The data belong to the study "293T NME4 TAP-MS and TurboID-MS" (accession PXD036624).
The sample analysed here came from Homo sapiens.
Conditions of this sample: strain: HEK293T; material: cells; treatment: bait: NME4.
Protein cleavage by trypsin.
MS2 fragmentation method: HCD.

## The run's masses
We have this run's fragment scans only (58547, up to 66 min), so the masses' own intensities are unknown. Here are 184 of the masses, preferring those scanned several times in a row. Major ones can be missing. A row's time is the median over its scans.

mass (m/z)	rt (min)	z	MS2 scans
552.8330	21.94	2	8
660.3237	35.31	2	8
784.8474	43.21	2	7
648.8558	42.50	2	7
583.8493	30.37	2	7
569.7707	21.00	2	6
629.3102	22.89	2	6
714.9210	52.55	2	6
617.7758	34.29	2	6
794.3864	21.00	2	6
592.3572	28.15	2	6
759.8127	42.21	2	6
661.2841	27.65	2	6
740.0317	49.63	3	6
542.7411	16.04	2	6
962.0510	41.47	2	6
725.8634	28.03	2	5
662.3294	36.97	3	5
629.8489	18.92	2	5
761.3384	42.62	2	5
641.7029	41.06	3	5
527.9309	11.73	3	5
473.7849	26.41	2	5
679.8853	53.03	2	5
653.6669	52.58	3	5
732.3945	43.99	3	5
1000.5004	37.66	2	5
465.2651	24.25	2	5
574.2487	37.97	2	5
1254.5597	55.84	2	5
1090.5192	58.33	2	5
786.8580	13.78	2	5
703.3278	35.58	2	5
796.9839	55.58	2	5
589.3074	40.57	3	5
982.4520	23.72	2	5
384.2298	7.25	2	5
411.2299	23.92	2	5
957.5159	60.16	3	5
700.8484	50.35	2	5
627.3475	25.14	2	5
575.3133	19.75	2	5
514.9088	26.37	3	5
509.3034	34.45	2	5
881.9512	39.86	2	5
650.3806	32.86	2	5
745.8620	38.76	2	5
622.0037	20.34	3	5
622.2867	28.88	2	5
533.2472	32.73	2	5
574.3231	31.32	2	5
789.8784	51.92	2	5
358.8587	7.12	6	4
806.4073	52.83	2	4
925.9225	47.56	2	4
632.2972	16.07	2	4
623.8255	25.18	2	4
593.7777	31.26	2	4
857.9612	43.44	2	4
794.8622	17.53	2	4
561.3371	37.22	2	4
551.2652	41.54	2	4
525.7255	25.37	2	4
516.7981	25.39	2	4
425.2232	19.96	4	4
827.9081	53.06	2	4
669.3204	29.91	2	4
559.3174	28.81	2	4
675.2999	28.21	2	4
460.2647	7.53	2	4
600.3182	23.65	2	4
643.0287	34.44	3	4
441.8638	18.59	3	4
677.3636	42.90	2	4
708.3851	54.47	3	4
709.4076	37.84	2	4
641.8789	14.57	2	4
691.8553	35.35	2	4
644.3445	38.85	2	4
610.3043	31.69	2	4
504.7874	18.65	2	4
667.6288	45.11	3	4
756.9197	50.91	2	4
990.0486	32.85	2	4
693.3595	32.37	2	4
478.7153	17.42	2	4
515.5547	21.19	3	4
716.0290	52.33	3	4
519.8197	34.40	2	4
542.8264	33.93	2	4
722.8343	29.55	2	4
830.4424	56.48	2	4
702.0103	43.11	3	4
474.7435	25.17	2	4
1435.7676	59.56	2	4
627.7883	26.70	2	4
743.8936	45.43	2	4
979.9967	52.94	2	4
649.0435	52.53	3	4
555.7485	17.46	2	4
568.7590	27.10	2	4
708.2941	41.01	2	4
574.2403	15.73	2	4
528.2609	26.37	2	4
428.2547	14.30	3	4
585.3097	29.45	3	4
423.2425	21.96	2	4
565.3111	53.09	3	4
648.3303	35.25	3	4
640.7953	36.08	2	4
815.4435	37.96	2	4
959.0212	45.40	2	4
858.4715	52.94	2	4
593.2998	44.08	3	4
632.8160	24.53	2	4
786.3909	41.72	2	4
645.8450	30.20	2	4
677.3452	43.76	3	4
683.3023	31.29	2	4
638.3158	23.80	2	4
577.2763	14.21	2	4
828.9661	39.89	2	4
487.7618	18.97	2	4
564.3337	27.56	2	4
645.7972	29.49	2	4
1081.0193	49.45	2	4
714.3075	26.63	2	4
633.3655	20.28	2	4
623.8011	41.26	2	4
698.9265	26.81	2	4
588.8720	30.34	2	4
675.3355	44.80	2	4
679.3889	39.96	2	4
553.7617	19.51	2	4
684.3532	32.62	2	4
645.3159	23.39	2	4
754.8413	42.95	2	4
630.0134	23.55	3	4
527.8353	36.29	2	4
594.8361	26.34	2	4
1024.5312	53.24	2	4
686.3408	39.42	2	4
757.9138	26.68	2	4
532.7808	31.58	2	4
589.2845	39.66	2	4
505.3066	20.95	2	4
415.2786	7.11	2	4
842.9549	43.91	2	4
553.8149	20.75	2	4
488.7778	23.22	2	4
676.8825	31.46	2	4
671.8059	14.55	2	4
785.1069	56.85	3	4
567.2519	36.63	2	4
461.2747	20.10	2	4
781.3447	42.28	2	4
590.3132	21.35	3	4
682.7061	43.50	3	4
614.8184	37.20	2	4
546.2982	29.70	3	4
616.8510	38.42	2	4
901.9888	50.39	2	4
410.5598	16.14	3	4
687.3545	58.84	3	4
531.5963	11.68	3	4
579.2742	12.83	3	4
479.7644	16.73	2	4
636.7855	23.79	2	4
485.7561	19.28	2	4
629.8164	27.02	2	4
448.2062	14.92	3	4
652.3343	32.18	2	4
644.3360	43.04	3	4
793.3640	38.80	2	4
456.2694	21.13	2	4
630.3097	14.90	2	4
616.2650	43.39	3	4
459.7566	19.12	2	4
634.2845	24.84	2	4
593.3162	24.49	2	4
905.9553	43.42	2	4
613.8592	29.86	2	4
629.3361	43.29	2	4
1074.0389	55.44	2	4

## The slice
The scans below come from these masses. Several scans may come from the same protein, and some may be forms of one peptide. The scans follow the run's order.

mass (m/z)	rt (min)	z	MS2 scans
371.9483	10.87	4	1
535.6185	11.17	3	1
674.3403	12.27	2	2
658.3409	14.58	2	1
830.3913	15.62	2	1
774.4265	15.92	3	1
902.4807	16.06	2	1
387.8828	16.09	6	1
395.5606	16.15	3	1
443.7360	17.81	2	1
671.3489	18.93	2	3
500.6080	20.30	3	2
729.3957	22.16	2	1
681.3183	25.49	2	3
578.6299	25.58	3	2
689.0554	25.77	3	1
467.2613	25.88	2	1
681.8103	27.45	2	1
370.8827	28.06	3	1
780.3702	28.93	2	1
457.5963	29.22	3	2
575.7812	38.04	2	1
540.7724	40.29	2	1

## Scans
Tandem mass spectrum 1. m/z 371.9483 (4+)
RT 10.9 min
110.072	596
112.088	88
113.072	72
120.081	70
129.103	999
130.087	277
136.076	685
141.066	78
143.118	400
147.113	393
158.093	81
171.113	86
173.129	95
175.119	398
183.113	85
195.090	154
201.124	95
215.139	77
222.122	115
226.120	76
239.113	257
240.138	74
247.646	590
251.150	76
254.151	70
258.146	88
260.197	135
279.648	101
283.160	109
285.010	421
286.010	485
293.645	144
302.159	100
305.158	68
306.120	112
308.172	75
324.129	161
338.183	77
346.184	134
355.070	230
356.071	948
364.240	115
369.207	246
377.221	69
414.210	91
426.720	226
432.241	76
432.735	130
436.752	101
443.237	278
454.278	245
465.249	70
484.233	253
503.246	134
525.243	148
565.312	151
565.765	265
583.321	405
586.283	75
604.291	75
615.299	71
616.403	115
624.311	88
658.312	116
What each peak is: 110.072: Imm-H, 129.103: y1-H2O, 130.087: y1-NH3, 147.113: y1, 240.138: b2-H2O, 258.146: b2, 260.197: y2, 283.160: y5-H2O²⁺, 293.645: b6-H2O²⁺, 306.120: int. EGH-H2O, 308.172: int. GHL, 324.129: int. EGH, 377.221: y7²⁺, 432.241: y8-H2O²⁺, 432.735: y8-NH3²⁺, 454.278: y4, 503.246: b5, 565.312: y5-H2O, 583.321: y5, 586.283: b6-H2O, 604.291: b6
Plausible peptides:
#1 KETSGTQGIEGHLK: 0.99
Protein: Isoform 2 of NADH dehydrogenase [ubiquinone] flavoprotein 3, mitochondrial (NDUFV3, P56181-2)

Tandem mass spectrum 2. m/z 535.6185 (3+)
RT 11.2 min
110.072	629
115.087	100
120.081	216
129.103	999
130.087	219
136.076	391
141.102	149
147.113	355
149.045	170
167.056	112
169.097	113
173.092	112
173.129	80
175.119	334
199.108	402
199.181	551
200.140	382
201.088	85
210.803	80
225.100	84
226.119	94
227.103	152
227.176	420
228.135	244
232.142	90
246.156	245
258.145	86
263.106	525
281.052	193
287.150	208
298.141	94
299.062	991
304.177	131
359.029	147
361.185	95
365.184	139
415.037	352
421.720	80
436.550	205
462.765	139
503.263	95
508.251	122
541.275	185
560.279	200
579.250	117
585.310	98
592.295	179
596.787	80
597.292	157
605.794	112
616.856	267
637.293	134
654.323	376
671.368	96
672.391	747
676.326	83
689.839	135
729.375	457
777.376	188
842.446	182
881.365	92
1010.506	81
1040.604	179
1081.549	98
What each peak is: 110.072: Imm-H, 129.103: y1-H2O, 130.087: y1-NH3, 147.113: y1, 199.181: a2, 227.176: b2, 258.145: y2-NH3, 298.141: int. APE, 436.550: y12³⁺, 541.275: y10²⁺, 579.250: int. PEAGSH, 596.787: y11-H2O²⁺, 597.292: y11-NH3²⁺, 605.794: y11²⁺, 654.323: y12²⁺, 689.839: y13²⁺, 1010.506: y9, 1081.549: y10
Plausible peptides:
#1 LLAPEAGSHPQQTQK: 0.99
Protein: Torsin-1A-interacting protein 2 (TOR1AIP2, Q8NFQ8)

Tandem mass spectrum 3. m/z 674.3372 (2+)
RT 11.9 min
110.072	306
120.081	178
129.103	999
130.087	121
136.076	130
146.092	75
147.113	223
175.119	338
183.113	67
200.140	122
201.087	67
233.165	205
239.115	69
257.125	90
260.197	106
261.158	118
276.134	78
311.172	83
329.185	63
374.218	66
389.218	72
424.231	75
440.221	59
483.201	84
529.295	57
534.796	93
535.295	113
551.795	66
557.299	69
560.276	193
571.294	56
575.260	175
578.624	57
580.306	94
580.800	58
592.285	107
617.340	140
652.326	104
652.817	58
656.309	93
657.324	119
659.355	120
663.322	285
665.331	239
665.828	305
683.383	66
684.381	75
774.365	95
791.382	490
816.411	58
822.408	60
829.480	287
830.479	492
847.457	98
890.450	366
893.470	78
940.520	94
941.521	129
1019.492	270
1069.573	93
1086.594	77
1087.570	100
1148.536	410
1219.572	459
What each peak is: 175.119: y1, 183.113: b2-NH3, 200.140: b2, 311.172: b3-H2O, 329.185: b3, 374.218: y3, 529.295: a5, 557.299: b5, 575.260: y4-NH3, 592.285: y4, 663.322: y5, 665.331: p-H2O²⁺, 665.828: p-NH3²⁺, 791.382: y6, 890.450: y7, 1019.492: y8, 1148.536: y9, 1219.572: y10
Plausible peptides:
#1 KAEEVQAW[Dioxidation]AQR: 0.90
Protein: Small ribosomal subunit protein mS26 (MRPS26, Q9BYN8)

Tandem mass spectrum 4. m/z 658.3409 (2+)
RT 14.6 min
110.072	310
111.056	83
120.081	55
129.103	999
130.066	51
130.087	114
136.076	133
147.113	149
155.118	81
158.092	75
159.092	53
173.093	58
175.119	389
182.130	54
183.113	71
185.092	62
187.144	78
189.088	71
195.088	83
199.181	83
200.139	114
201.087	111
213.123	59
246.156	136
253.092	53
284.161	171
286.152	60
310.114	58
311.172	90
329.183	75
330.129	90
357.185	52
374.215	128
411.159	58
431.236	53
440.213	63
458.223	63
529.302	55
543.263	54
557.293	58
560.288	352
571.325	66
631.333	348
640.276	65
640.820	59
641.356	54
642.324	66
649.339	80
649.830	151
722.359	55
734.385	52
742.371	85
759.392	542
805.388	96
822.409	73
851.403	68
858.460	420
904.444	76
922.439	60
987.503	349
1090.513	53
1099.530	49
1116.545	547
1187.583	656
Relative to scan 3, this peptide measures about 31.99 Da lighter. Recurring here: scan 3's b2, b3, b5, y1 and y3. Moved by the same mass: scan 3's y5 to 631.333, y6 to 759.392, y7 to 858.460, y8 to 987.503, y9 to 1116.545.
What each peak is: 158.092: y1-NH3, 159.092: Imm-W, 173.093: int. AE-CO, 175.119: y1, 182.130: b2-H2O, 183.113: b2-NH3, 200.139: b2, 201.087: int. AE, 286.152: y2-NH3, 311.172: b3-H2O, 329.183: b3, 330.129: int. AEE, 357.185: y3-NH3, 374.215: y3, 440.213: b4-H2O, 458.223: b4, 529.302: a5, 543.263: y4-NH3, 557.293: b5, 631.333: y5, 649.339: p-H2O²⁺, 649.830: p-NH3²⁺, 742.371: y6-NH3, 759.392: y6, 858.460: y7, 987.503: y8, 1116.545: y9, 1187.583: y10
Plausible peptides:
#1 KAEEVQAWAQR: 0.99
Protein: Small ribosomal subunit protein mS26 (MRPS26, Q9BYN8)

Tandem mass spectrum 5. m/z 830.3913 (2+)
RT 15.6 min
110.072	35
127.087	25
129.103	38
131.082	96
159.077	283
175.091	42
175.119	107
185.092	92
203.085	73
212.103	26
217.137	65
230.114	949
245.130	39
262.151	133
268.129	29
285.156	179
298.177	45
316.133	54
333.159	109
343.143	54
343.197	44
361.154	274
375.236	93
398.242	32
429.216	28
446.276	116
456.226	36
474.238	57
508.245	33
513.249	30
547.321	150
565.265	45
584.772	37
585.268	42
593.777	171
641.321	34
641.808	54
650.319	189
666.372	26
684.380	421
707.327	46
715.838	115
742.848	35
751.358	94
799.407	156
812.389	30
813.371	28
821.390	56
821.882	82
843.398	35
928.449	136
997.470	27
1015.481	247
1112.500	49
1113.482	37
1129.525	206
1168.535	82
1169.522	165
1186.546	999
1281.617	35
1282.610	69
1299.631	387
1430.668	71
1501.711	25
What each peak is: 110.072: Imm-H, 131.082: a2, 159.077: b2, 175.091: int. AM-CO, 175.119: y1, 203.085: int. AM, 212.103: b3-H2O, 217.137: int. ML-CO, 230.114: b3, 245.130: int. ML, 262.151: y2, 285.156: int. LGN, 333.159: a4, 343.143: b4-H2O, 361.154: b4, 375.236: y3, 446.276: y4, 456.226: b5-H2O, 474.238: b5, 508.245: y9²⁺, 513.249: b6-H2O, 547.321: y5, 565.265: y10²⁺, 584.772: y11-H2O²⁺, 585.268: y11-NH3²⁺, 593.777: y11²⁺, 641.808: y12-NH3²⁺, 650.319: y12²⁺, 666.372: y6-H2O, 684.380: y6, 707.327: y13-NH3²⁺, 715.838: y13²⁺, 742.848: y14-NH3²⁺, 751.358: y14²⁺, 799.407: y7, 821.390: p-H2O²⁺, 821.882: p-NH3²⁺, 928.449: y8, 997.470: y9-H2O, 1015.481: y9, 1112.500: y10-NH3, 1129.525: y10, 1168.535: y11-H2O, 1169.522: y11-NH3, 1186.546: y11, 1281.617: y12-H2O, 1282.610: y12-NH3, 1299.631: y12, 1430.668: y13, 1501.711: y14
Plausible peptides:
#1 SAAMLGNSEDHTALSR: 0.99
Protein: Sorting nexin-2 (SNX2, O60749)

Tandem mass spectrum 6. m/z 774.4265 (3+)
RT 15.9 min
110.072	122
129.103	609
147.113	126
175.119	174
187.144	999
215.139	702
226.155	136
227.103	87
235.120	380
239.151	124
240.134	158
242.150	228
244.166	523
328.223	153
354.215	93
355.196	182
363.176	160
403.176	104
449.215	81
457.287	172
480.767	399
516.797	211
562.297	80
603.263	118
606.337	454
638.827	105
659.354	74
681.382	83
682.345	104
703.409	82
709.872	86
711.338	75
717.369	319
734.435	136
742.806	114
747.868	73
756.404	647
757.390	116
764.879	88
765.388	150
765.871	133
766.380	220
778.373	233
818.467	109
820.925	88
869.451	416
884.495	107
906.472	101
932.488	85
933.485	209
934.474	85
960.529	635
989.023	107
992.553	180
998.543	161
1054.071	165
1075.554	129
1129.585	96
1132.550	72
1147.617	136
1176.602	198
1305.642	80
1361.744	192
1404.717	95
What each peak is: 110.072: Imm-H, 129.103: y1-H2O, 147.113: y1, 187.144: a2, 215.139: b2, 226.155: y2-H2O, 227.103: int. PE, 235.120: int. PH, 242.150: int. LQ, 244.166: y2, 328.223: b3, 354.215: y3-H2O, 355.196: y3-NH3, 363.176: int. PHQ, 449.215: int. PHVD, 480.767: y8²⁺, 516.797: b9²⁺, 562.297: int. PHVDI, 606.337: y5, 681.382: b12²⁺, 717.369: int. PEKPHQ, 734.435: y6, 820.925: y14²⁺, 869.451: y15²⁺, 960.529: y8, 989.023: y17-NH3²⁺, 1054.071: y18²⁺, 1075.554: y9, 1176.602: y10, 1361.744: b12, 1404.717: y12
Plausible peptides:
#1 TLLQKPHVDITDPEKPHQPK: 0.99
Protein: Isoform 2 of NADH dehydrogenase [ubiquinone] flavoprotein 3, mitochondrial (NDUFV3, P56181-2)
Likely co-fragmented peptide: WSFMNKPSDGRPK/2 at m/z 775.38, with 457.287: y4, 756.404: y7, 884.495: y8, 998.543: y9, 1129.585: y10

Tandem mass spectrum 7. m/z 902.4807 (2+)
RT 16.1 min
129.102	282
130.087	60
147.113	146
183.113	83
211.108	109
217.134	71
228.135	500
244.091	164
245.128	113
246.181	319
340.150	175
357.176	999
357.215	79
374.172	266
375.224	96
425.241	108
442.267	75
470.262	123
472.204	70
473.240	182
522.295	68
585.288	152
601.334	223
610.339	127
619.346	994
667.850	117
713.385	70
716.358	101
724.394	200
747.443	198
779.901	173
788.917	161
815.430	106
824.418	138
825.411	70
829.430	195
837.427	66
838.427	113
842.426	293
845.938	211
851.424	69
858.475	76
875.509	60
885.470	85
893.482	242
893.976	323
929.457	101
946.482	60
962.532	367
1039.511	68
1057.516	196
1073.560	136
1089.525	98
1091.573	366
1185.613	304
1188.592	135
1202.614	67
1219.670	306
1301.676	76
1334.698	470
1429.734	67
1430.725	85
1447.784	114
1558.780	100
What each peak is: 129.102: y1-H2O, 130.087: y1-NH3, 147.113: y1, 211.108: b2-NH3, 217.134: int. PF-CO, 228.135: b2, 244.091: int. NE, 245.128: int. PF, 246.181: y2, 340.150: b3-NH3, 357.176: b3, 357.215: y3-H2O, 374.172: int. PFE, 375.224: y3, 442.267: a4, 470.262: b4, 472.204: int. NEID, 473.240: int. PFEV, 522.295: y4, 585.288: b5, 601.334: y5-H2O, 610.339: y10²⁺, 619.346: y5, 667.850: y11²⁺, 713.385: b6, 724.394: y12²⁺, 747.443: y6, 788.917: y13²⁺, 824.418: b7-H2O, 829.430: b14²⁺, 837.427: y14-NH3²⁺, 842.426: b7, 845.938: y14²⁺, 858.475: y7-NH3, 893.482: p-H2O²⁺, 893.976: p-H2O²⁺ isotope, 929.457: b8, 962.532: y8, 1039.511: b9-H2O, 1057.516: b9, 1073.560: y9-H2O, 1091.573: y9, 1185.613: b10, 1219.670: y10, 1334.698: y11, 1429.734: b12, 1430.725: b12 isotope, 1447.784: y12, 1558.780: b13
Plausible peptides:
#1 LNEIDKESQKPFEVK: 0.99
Protein: Isoform 2 of NADH dehydrogenase [ubiquinone] flavoprotein 3, mitochondrial (NDUFV3, P56181-2)

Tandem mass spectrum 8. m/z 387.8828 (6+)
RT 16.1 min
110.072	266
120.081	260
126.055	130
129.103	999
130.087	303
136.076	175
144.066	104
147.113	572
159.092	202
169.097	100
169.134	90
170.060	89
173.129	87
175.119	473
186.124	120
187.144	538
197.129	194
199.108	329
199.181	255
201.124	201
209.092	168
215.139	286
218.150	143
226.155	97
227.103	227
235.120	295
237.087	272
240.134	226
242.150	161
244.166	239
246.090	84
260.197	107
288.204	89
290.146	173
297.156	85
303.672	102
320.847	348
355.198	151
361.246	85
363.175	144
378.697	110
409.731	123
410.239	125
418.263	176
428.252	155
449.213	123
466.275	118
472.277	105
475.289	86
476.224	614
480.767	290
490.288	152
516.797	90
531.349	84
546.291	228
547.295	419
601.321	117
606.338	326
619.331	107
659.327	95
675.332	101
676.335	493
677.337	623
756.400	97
What each peak is: 110.072: Imm-H, 129.103: y1-H2O, 130.087: y1-NH3, 147.113: y1, 187.144: a2, 197.129: b2-H2O, 215.139: b2, 226.155: y2-H2O, 244.166: y2, 303.672: y5²⁺, 320.847: y8³⁺, 355.198: y3-NH3, 363.175: int. PHQ, 449.213: int. PHVD, 480.767: y8²⁺, 516.797: b9²⁺, 606.338: y5
Plausible peptides:
#1 TLLQKPHVDITDPEKPHQPK via the M+1 peak: 0.80
Protein: Isoform 2 of NADH dehydrogenase [ubiquinone] flavoprotein 3, mitochondrial (NDUFV3, P56181-2), if the peptide is right

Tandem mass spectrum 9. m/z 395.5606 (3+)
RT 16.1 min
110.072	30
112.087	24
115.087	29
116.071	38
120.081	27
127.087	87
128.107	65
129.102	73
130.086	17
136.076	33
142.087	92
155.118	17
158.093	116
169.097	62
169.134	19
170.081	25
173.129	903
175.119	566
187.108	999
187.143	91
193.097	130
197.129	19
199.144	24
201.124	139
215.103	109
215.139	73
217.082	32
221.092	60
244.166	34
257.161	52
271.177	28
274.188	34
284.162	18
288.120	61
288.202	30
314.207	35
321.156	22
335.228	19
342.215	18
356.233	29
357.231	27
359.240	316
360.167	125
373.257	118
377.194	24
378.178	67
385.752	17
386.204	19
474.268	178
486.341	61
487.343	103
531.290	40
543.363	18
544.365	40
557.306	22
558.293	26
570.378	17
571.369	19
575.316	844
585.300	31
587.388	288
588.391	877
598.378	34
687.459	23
What each peak is: 112.087: Imm-R-NH3, 158.093: y1-NH3, 173.129: a2, 175.119: y1, 201.124: b2, 557.306: y5
Plausible peptides:
#1 VTEKAVTSPPR: 0.40
Protein: Titin (TTN, Q8WZ42), if the peptide is right

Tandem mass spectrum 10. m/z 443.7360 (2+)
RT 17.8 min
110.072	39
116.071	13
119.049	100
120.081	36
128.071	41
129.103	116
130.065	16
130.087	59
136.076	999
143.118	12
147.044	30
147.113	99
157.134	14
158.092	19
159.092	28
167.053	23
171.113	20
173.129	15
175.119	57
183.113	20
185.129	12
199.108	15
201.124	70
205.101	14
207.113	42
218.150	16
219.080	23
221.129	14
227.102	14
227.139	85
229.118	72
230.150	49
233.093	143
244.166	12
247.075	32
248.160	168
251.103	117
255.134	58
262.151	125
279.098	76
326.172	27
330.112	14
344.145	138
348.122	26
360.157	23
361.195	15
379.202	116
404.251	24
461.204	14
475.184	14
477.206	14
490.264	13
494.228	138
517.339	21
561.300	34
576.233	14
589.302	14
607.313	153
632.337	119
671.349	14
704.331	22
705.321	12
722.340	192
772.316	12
What each peak is: 158.092: y1-NH3, 175.119: y1, 227.139: a2, 255.134: b2, 262.151: y2, 326.172: b3, 360.157: y3-NH3, 379.202: b4-H2O, 490.264: y4, 561.300: y5, 607.313: b6-H2O, 632.337: y6
Plausible peptides:
#1 [Delta:H(2)C(2)]-VEAALDSR: 0.90
Protein: Small ribosomal subunit protein mS26 (MRPS26, Q9BYN8)

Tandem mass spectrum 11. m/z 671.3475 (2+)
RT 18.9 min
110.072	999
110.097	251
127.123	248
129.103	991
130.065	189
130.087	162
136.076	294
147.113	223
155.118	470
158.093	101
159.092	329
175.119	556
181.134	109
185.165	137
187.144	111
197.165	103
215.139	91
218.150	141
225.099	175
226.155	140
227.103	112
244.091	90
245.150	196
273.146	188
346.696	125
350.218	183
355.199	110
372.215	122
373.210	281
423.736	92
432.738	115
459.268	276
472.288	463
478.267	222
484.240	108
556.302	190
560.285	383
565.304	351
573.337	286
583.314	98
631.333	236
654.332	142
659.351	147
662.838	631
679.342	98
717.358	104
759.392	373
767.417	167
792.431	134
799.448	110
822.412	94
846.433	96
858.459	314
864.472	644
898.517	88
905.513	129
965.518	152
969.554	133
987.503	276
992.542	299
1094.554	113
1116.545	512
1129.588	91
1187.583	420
Against scan 4, the neutral mass is about 26.01 Da heavier. Shared peaks include that scan's y1, y5, y6, y7, y8, y9 and y10. Shifted by that mass: scan 4's b2 to 226.155, b3 to 355.199, b4 to 484.240, b5 to 583.314.
What each peak is: 127.123: a1, 155.118: b1, 158.093: y1-NH3, 159.092: Imm-W, 175.119: y1, 226.155: b2, 355.199: b3, 484.240: b4, 565.304: b5-H2O, 583.314: b5, 631.333: y5, 662.838: p-NH3²⁺, 759.392: y6, 858.459: y7, 987.503: y8, 1116.545: y9, 1187.583: y10
Plausible peptides:
#1 [Delta:H(2)C(2)]-KAEEVQAWAQR: 0.85
Protein: Small ribosomal subunit protein mS26 (MRPS26, Q9BYN8)

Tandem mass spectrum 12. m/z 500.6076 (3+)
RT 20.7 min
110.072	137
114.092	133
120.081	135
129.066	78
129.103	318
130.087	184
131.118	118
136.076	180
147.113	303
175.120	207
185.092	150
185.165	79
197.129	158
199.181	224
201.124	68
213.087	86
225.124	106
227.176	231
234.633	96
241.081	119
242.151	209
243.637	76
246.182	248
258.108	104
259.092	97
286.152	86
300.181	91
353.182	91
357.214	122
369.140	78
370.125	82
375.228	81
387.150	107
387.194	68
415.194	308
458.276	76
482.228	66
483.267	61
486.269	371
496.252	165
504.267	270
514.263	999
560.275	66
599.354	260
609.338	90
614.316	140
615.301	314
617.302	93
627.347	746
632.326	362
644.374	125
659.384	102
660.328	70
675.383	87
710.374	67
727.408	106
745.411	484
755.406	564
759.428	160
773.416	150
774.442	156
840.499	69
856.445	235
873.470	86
What each peak is: 129.103: y1-H2O, 130.087: y1-NH3, 147.113: y1, 241.081: int. EE-H2O, 242.151: int. LQ, 246.182: y2, 258.108: int. QE, 259.092: int. EE, 286.152: b2, 357.214: y3-H2O, 369.140: int. QEE-H2O, 375.228: y3, 387.150: int. QEE, 415.194: b3, 486.269: a4, 496.252: b4-H2O, 504.267: y4, 514.263: b4, 599.354: a5, 609.338: b5-H2O, 614.316: y5-H2O, 615.301: y5-NH3, 627.347: b5, 632.326: y5, 727.408: a6, 745.411: y6, 755.406: b6, 856.445: y7-NH3, 873.470: y7
Plausible peptides:
#1 EREVLQLQEEVK: 0.99
Protein: Small ribosomal subunit protein mS26 (MRPS26, Q9BYN8)

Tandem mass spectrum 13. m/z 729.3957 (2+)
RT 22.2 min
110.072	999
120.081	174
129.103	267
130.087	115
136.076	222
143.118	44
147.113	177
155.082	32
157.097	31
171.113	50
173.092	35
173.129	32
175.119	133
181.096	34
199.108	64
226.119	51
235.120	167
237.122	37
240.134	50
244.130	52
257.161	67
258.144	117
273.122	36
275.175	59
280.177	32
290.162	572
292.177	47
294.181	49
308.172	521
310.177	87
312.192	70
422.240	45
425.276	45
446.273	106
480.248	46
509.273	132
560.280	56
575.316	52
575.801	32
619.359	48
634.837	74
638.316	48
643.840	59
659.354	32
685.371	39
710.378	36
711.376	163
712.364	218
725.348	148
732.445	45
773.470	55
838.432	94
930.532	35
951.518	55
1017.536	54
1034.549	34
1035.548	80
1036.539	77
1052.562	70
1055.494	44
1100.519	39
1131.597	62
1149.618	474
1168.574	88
What each peak is: 110.072: Imm-H, 120.081: Imm-F, 129.103: y1-H2O, 130.087: y1-NH3, 143.118: a2, 147.113: y1, 171.113: b2, 181.096: int. PT-H2O, 199.108: int. PT, 235.120: int. HP, 257.161: y2-H2O, 258.144: y2-NH3, 275.175: y2, 280.177: a3, 290.162: b3-H2O, 294.181: int. PTI-H2O, 308.172: b3, 312.192: int. PTI, 422.240: y3, 425.276: int. PTII, 509.273: y4, 575.316: y10²⁺, 619.359: b6, 634.837: y11-H2O²⁺, 638.316: y5, 643.840: y11²⁺, 725.348: y6, 732.445: b7, 838.432: y7, 951.518: y8, 1017.536: b10-H2O, 1034.549: y9-H2O, 1035.548: b10, 1052.562: y9, 1131.597: y10-H2O, 1149.618: y10
Plausible peptides:
#1 GIHPTIISESFQK via the M+1 peak: 0.90
Protein: T-complex protein 1 subunit delta (CCT4, P50991)

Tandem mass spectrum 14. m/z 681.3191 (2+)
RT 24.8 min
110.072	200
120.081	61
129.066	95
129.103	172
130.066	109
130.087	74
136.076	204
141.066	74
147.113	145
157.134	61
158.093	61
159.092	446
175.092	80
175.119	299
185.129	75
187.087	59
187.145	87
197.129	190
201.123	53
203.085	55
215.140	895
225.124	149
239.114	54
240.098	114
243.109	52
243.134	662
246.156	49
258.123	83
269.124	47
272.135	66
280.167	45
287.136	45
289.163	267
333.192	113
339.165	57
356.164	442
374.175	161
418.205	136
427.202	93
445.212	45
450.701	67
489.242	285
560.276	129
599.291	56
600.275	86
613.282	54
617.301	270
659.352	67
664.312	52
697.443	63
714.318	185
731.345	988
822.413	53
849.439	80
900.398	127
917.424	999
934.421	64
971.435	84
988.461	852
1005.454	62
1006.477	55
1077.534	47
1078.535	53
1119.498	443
What each peak is: 158.093: y1-NH3, 159.092: Imm-W, 175.092: int. MA-CO, 175.119: y1, 203.085: int. MA, 215.140: a2, 225.124: b2-H2O, 243.109: int. NQ, 243.134: b2, 258.123: int. AW, 272.135: y2-NH3, 289.163: y2, 356.164: b3-H2O, 374.175: b3, 418.205: y3, 427.202: b4-H2O, 445.212: b4, 450.701: y7-NH3²⁺, 489.242: y4, 599.291: y5-H2O, 600.275: y5-NH3, 613.282: b5-H2O, 617.301: y5, 714.318: y6-NH3, 731.345: y6, 900.398: y7-NH3, 917.424: y7, 971.435: y8-NH3, 988.461: y8, 1119.498: y9
Plausible peptides:
#1 ELMAWNQAENR: 0.99
Protein: Small ribosomal subunit protein mS26 (MRPS26, Q9BYN8)

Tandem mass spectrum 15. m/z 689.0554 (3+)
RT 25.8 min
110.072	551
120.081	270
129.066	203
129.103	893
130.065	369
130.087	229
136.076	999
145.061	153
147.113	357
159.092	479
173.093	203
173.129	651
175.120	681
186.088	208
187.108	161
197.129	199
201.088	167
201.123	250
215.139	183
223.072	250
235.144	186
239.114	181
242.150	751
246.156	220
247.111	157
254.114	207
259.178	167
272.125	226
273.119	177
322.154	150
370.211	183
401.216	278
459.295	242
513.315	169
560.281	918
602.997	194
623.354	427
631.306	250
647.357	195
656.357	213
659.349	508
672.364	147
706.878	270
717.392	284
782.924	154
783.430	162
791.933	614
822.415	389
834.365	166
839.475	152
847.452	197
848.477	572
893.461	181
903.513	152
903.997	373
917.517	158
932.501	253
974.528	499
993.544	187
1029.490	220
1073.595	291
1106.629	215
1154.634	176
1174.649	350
What each peak is: 110.072: Imm-H, 129.066: b2, 175.120: y1, 242.150: b3, 370.211: b4, 401.216: y3, 647.357: y12-H2O²⁺, 656.357: y12²⁺, 706.878: y13²⁺, 717.392: y6, 782.924: y15-H2O²⁺, 783.430: y15-H2O²⁺ isotope, 791.933: y15²⁺, 839.475: y16-H2O²⁺, 848.477: y16²⁺, 903.997: y17-NH3²⁺, 917.517: y8, 974.528: y9, 1073.595: y10, 1174.649: y11
Plausible peptides:
#1 GAIQLGITHTVGSLSTKPER: 0.99
Protein: Isoform 2 of Phosphatidylinositol 4-phosphate 5-kinase type-1 alpha (PIP5K1A, Q99755-2) (or a close relative)

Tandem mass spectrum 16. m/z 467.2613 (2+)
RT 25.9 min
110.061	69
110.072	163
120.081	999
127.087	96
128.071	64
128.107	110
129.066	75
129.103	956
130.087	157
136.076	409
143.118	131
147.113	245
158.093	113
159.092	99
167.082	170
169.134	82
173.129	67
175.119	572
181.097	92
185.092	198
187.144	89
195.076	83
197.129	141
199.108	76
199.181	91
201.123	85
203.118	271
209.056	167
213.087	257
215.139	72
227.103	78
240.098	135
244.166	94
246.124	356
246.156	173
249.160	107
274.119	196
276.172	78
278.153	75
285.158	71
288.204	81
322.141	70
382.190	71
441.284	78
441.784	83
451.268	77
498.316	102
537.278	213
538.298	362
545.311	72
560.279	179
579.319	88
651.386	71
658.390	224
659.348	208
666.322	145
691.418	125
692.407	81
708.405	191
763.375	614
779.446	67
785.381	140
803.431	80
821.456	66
What each peak is: 127.087: a1, 136.076: Imm-Y, 158.093: y1-NH3, 175.119: y1, 288.204: y2, 451.268: y3, 538.298: y4, 651.386: y5, 708.405: y6, 779.446: y7
Plausible peptides:
#1 [Delta:H(2)C(2)]-QAGLSYIR: 0.85
Protein: ATP synthase subunit epsilon-like protein, mitochondrial (ATP5F1EP2, Q5VTU8) (or a close relative)

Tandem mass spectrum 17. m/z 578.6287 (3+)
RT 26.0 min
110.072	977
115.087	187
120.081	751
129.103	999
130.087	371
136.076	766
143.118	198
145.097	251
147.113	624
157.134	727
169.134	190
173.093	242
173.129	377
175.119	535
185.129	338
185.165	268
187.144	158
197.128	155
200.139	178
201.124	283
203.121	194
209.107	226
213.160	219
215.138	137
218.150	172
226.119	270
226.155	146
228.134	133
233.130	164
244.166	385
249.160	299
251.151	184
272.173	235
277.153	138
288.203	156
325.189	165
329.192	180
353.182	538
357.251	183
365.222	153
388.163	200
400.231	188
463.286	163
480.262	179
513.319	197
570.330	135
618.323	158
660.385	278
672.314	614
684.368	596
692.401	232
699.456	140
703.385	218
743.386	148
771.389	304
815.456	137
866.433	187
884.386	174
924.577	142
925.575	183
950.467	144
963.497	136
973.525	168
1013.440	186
What each peak is: 129.103: y1-H2O, 130.087: y1-NH3, 136.076: Imm-Y, 147.113: y1, 357.251: y3, 672.314: b6, 703.385: y7, 743.386: a7, 771.389: b7, 963.497: y9
Plausible peptides:
#1 RPMASEVPYASGMPIK: 0.85
Protein: Isoform 2 of Phosphatidylinositol 4-phosphate 5-kinase type-1 alpha (PIP5K1A, Q99755-2) (or a close relative)

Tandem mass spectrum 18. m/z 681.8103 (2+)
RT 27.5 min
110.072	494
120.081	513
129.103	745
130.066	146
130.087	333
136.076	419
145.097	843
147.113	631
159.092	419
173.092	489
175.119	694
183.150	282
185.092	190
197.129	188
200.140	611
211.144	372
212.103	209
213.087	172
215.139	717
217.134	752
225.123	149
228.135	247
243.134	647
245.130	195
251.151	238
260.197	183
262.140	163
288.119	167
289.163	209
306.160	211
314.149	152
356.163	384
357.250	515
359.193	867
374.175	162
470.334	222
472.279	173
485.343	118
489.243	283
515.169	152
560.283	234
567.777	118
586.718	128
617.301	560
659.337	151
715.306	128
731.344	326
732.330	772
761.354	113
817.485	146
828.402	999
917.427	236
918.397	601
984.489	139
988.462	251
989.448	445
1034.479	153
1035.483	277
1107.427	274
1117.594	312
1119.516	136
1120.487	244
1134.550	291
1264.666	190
Against scan 14, the neutral mass is about 0.98 Da heavier. Shared peaks include that scan's b2, b3, y1, y2, y4 and y5. Shifted by that mass: scan 14's y6 to 732.330, y8 to 989.448, y9 to 1120.487.
What each peak is: 159.092: Imm-W, 175.119: y1, 215.139: a2, 225.123: b2-H2O, 243.134: b2, 289.163: y2, 356.163: b3-H2O, 374.175: b3, 489.243: y4, 617.301: y5, 715.306: y6-NH3, 732.330: y6, 989.448: y8, 1120.487: y9
Plausible peptides:
#1 ELMAWN[Deamidated]QAENR: 0.98
Protein: Small ribosomal subunit protein mS26 (MRPS26, Q9BYN8)

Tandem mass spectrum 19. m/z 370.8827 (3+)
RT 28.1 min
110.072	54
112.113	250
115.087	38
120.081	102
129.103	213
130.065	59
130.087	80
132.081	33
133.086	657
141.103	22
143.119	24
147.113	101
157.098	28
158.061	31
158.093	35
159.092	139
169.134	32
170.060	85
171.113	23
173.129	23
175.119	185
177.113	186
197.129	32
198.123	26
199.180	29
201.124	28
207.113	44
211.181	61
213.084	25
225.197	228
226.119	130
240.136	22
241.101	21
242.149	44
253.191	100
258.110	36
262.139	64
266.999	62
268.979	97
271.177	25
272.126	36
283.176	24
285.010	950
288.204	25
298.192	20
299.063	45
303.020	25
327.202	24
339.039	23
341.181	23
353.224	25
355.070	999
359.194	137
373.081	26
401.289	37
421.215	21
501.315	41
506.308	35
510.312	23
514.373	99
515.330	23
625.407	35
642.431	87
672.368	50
What each peak is: 112.113: a1, 129.103: y1-H2O, 130.087: y1-NH3, 147.113: y1, 159.092: Imm-W, 225.197: a2, 253.191: b2, 262.139: y2, 341.181: y3-H2O, 359.194: y3, 421.215: y7-NH3²⁺, 510.312: b4, 672.368: y6
Plausible peptides:
#1 [Delta:H(2)C(2)]-LLWANKPDK: 0.75
Protein: Sorting nexin-1 (SNX1, Q13596), if the peptide is right

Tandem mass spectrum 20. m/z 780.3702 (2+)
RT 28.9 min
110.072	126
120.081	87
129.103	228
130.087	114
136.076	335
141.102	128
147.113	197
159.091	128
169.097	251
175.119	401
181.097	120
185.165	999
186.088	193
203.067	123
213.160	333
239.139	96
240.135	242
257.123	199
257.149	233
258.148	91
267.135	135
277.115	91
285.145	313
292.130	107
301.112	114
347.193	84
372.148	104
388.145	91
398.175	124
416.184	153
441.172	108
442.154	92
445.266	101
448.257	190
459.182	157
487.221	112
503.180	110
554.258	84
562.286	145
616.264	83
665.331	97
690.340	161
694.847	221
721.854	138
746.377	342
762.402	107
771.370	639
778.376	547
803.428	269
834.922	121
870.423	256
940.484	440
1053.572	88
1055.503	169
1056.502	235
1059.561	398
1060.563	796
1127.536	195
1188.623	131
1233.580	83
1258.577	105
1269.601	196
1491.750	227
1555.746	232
What each peak is: 159.091: Imm-W, 175.119: y1, 257.149: a2, 267.135: b2-H2O, 285.145: b2, 398.175: b3-H2O, 416.184: b3, 445.266: y3, 487.221: b4, 694.847: y11²⁺, 771.370: p-H2O²⁺, 870.423: y7-NH3, 1055.503: y8-H2O, 1056.502: y8-NH3, 1127.536: y9-NH3, 1258.577: y10-NH3
Plausible peptides:
#1 [Acetyl]-ELMAWNQAENRR: 0.80
Protein: Small ribosomal subunit protein mS26 (MRPS26, Q9BYN8), if the peptide is right

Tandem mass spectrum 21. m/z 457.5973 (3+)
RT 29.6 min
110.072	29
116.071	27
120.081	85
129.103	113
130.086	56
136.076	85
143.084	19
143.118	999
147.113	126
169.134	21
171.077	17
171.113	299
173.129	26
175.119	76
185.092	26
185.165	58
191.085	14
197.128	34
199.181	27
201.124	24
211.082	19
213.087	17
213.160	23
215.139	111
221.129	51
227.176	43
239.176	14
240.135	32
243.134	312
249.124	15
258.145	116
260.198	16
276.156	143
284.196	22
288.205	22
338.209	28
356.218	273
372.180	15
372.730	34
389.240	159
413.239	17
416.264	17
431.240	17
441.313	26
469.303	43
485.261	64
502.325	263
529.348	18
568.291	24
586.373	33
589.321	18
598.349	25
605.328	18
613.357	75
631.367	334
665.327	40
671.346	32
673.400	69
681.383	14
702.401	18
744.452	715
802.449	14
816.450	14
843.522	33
What each peak is: 143.118: a2, 171.113: b2, 175.119: y1, 240.135: int. LSG-H2O, 258.145: int. LSG, 284.196: int. GIL, 288.205: y2, 529.348: y5, 586.373: y6, 673.400: y7
Plausible peptides:
#1 AVNTQALSGAGILR: 0.90
Protein: Sorting nexin-2 (SNX2, O60749)

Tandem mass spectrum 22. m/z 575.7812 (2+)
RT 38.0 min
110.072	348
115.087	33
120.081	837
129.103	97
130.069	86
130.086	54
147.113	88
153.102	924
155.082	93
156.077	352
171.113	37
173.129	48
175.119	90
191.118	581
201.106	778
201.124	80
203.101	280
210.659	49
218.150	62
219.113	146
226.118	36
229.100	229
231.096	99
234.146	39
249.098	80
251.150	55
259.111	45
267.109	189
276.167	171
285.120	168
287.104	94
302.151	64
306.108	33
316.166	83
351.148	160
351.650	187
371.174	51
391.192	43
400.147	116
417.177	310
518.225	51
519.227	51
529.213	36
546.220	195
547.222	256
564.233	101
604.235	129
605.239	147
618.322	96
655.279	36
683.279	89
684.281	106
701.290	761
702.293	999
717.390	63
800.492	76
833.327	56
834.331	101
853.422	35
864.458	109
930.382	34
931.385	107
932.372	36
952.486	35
What each peak is: 120.081: Imm-F, 130.069: a1, 175.119: y1, 259.111: a2, 287.104: b2, 618.322: y5, 717.390: y6, 864.458: y7
Plausible peptides:
#1 [Delta:H(2)C(2)]-MEFVSEVQR: 0.30
Protein: Small ribosomal subunit protein mS26 (MRPS26, Q9BYN8), if the peptide is right

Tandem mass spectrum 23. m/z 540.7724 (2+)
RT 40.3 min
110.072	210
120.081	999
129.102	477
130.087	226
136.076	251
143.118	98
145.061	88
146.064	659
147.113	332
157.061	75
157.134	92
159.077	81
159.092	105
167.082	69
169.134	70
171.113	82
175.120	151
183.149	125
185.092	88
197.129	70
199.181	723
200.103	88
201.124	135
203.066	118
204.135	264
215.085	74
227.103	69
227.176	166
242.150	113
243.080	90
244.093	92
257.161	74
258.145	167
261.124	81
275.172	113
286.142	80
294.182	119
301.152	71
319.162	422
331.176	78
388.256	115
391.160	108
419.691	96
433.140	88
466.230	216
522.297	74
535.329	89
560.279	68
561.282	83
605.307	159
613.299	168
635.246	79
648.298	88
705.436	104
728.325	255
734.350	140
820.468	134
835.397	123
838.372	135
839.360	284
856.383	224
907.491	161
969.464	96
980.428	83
What each peak is: 120.081: Imm-F, 129.102: y1-H2O, 130.087: y1-NH3, 146.064: a1, 147.113: y1, 243.080: b2-H2O, 257.161: y2-H2O, 258.145: y2-NH3, 275.172: y2, 286.142: int. DGL, 388.256: y3, 433.140: b4, 535.329: y4, 705.436: y6, 820.468: y7, 907.491: y8
Plausible peptides:
#1 [Acetyl]-MSDGLFLQK: 0.90
Protein: Isocitrate dehydrogenase [NAD] subunit alpha, mitochondrial (IDH3A, P50213)

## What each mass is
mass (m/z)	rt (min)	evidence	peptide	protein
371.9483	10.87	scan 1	KETSGTQGIEGHLK	NDUFV3
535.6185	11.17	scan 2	LLAPEAGSHPQQTQK	TOR1AIP2
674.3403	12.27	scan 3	KAEEVQAW[Dioxidation]AQR	MRPS26
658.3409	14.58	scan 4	KAEEVQAWAQR	MRPS26
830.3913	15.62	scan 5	SAAMLGNSEDHTALSR	SNX2
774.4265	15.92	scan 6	TLLQKPHVDITDPEKPHQPK	NDUFV3
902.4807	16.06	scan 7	LNEIDKESQKPFEVK	NDUFV3
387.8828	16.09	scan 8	TLLQKPHVDITDPEKPHQPK via the M+1 peak (uncertain)	NDUFV3, if the peptide is right
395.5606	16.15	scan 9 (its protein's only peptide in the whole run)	VTEKAVTSPPR (only a guess)	TTN, if the peptide is right (rests on one peptide)
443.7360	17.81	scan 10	[Delta:H(2)C(2)]-VEAALDSR	MRPS26
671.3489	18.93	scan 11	[Delta:H(2)C(2)]-KAEEVQAWAQR	MRPS26
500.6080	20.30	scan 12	EREVLQLQEEVK	MRPS26
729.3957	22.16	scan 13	GIHPTIISESFQK via the M+1 peak	CCT4
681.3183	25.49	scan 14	ELMAWNQAENR	MRPS26
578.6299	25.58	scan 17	RPMASEVPYASGMPIK	PIP5K1A (or a close relative)
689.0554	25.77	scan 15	GAIQLGITHTVGSLSTKPER	PIP5K1A (or a close relative)
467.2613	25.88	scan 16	[Delta:H(2)C(2)]-QAGLSYIR	ATP5F1EP2 (or a close relative)
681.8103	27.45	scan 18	ELMAWN[Deamidated]QAENR	MRPS26
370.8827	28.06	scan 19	[Delta:H(2)C(2)]-LLWANKPDK (uncertain)	SNX1, if the peptide is right
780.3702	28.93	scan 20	[Acetyl]-ELMAWNQAENRR (uncertain)	MRPS26, if the peptide is right
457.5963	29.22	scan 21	AVNTQALSGAGILR	SNX2
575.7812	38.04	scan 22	[Delta:H(2)C(2)]-MEFVSEVQR (only a guess)	MRPS26, if the peptide is right
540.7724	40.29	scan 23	[Acetyl]-MSDGLFLQK	IDH3A

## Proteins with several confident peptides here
- Scans 1, 6 and 7: 3 peptides of Isoform 2 of NADH dehydrogenase [ubiquinone] flavoprotein 3, mitochondrial (NDUFV3, P56181-2). These scans cover residues 209-228, 274-288 and 352-365 of its 473 residues. Scan 8 may belong here too.
- Scans 3, 4, 10, 11, 12, 14 and 18: 4 peptides of Small ribosomal subunit protein mS26 (MRPS26, Q9BYN8). These scans cover residues 104-114, 142-152, 154-165 and 177-184 of its 205 residues. Scans 20 and 22 may belong here too.
- Scans 5 and 21: 2 peptides of Sorting nexin-2 (SNX2, O60749). These scans cover residues 270-283 and 347-362 of its 519 residues.
- Scans 15 and 17: 2 peptides of Isoform 2 of Phosphatidylinositol 4-phosphate 5-kinase type-1 alpha (PIP5K1A, Q99755-2). These scans cover residues 34-49 and 74-93 of its 500 residues. Each could also come from a close relative.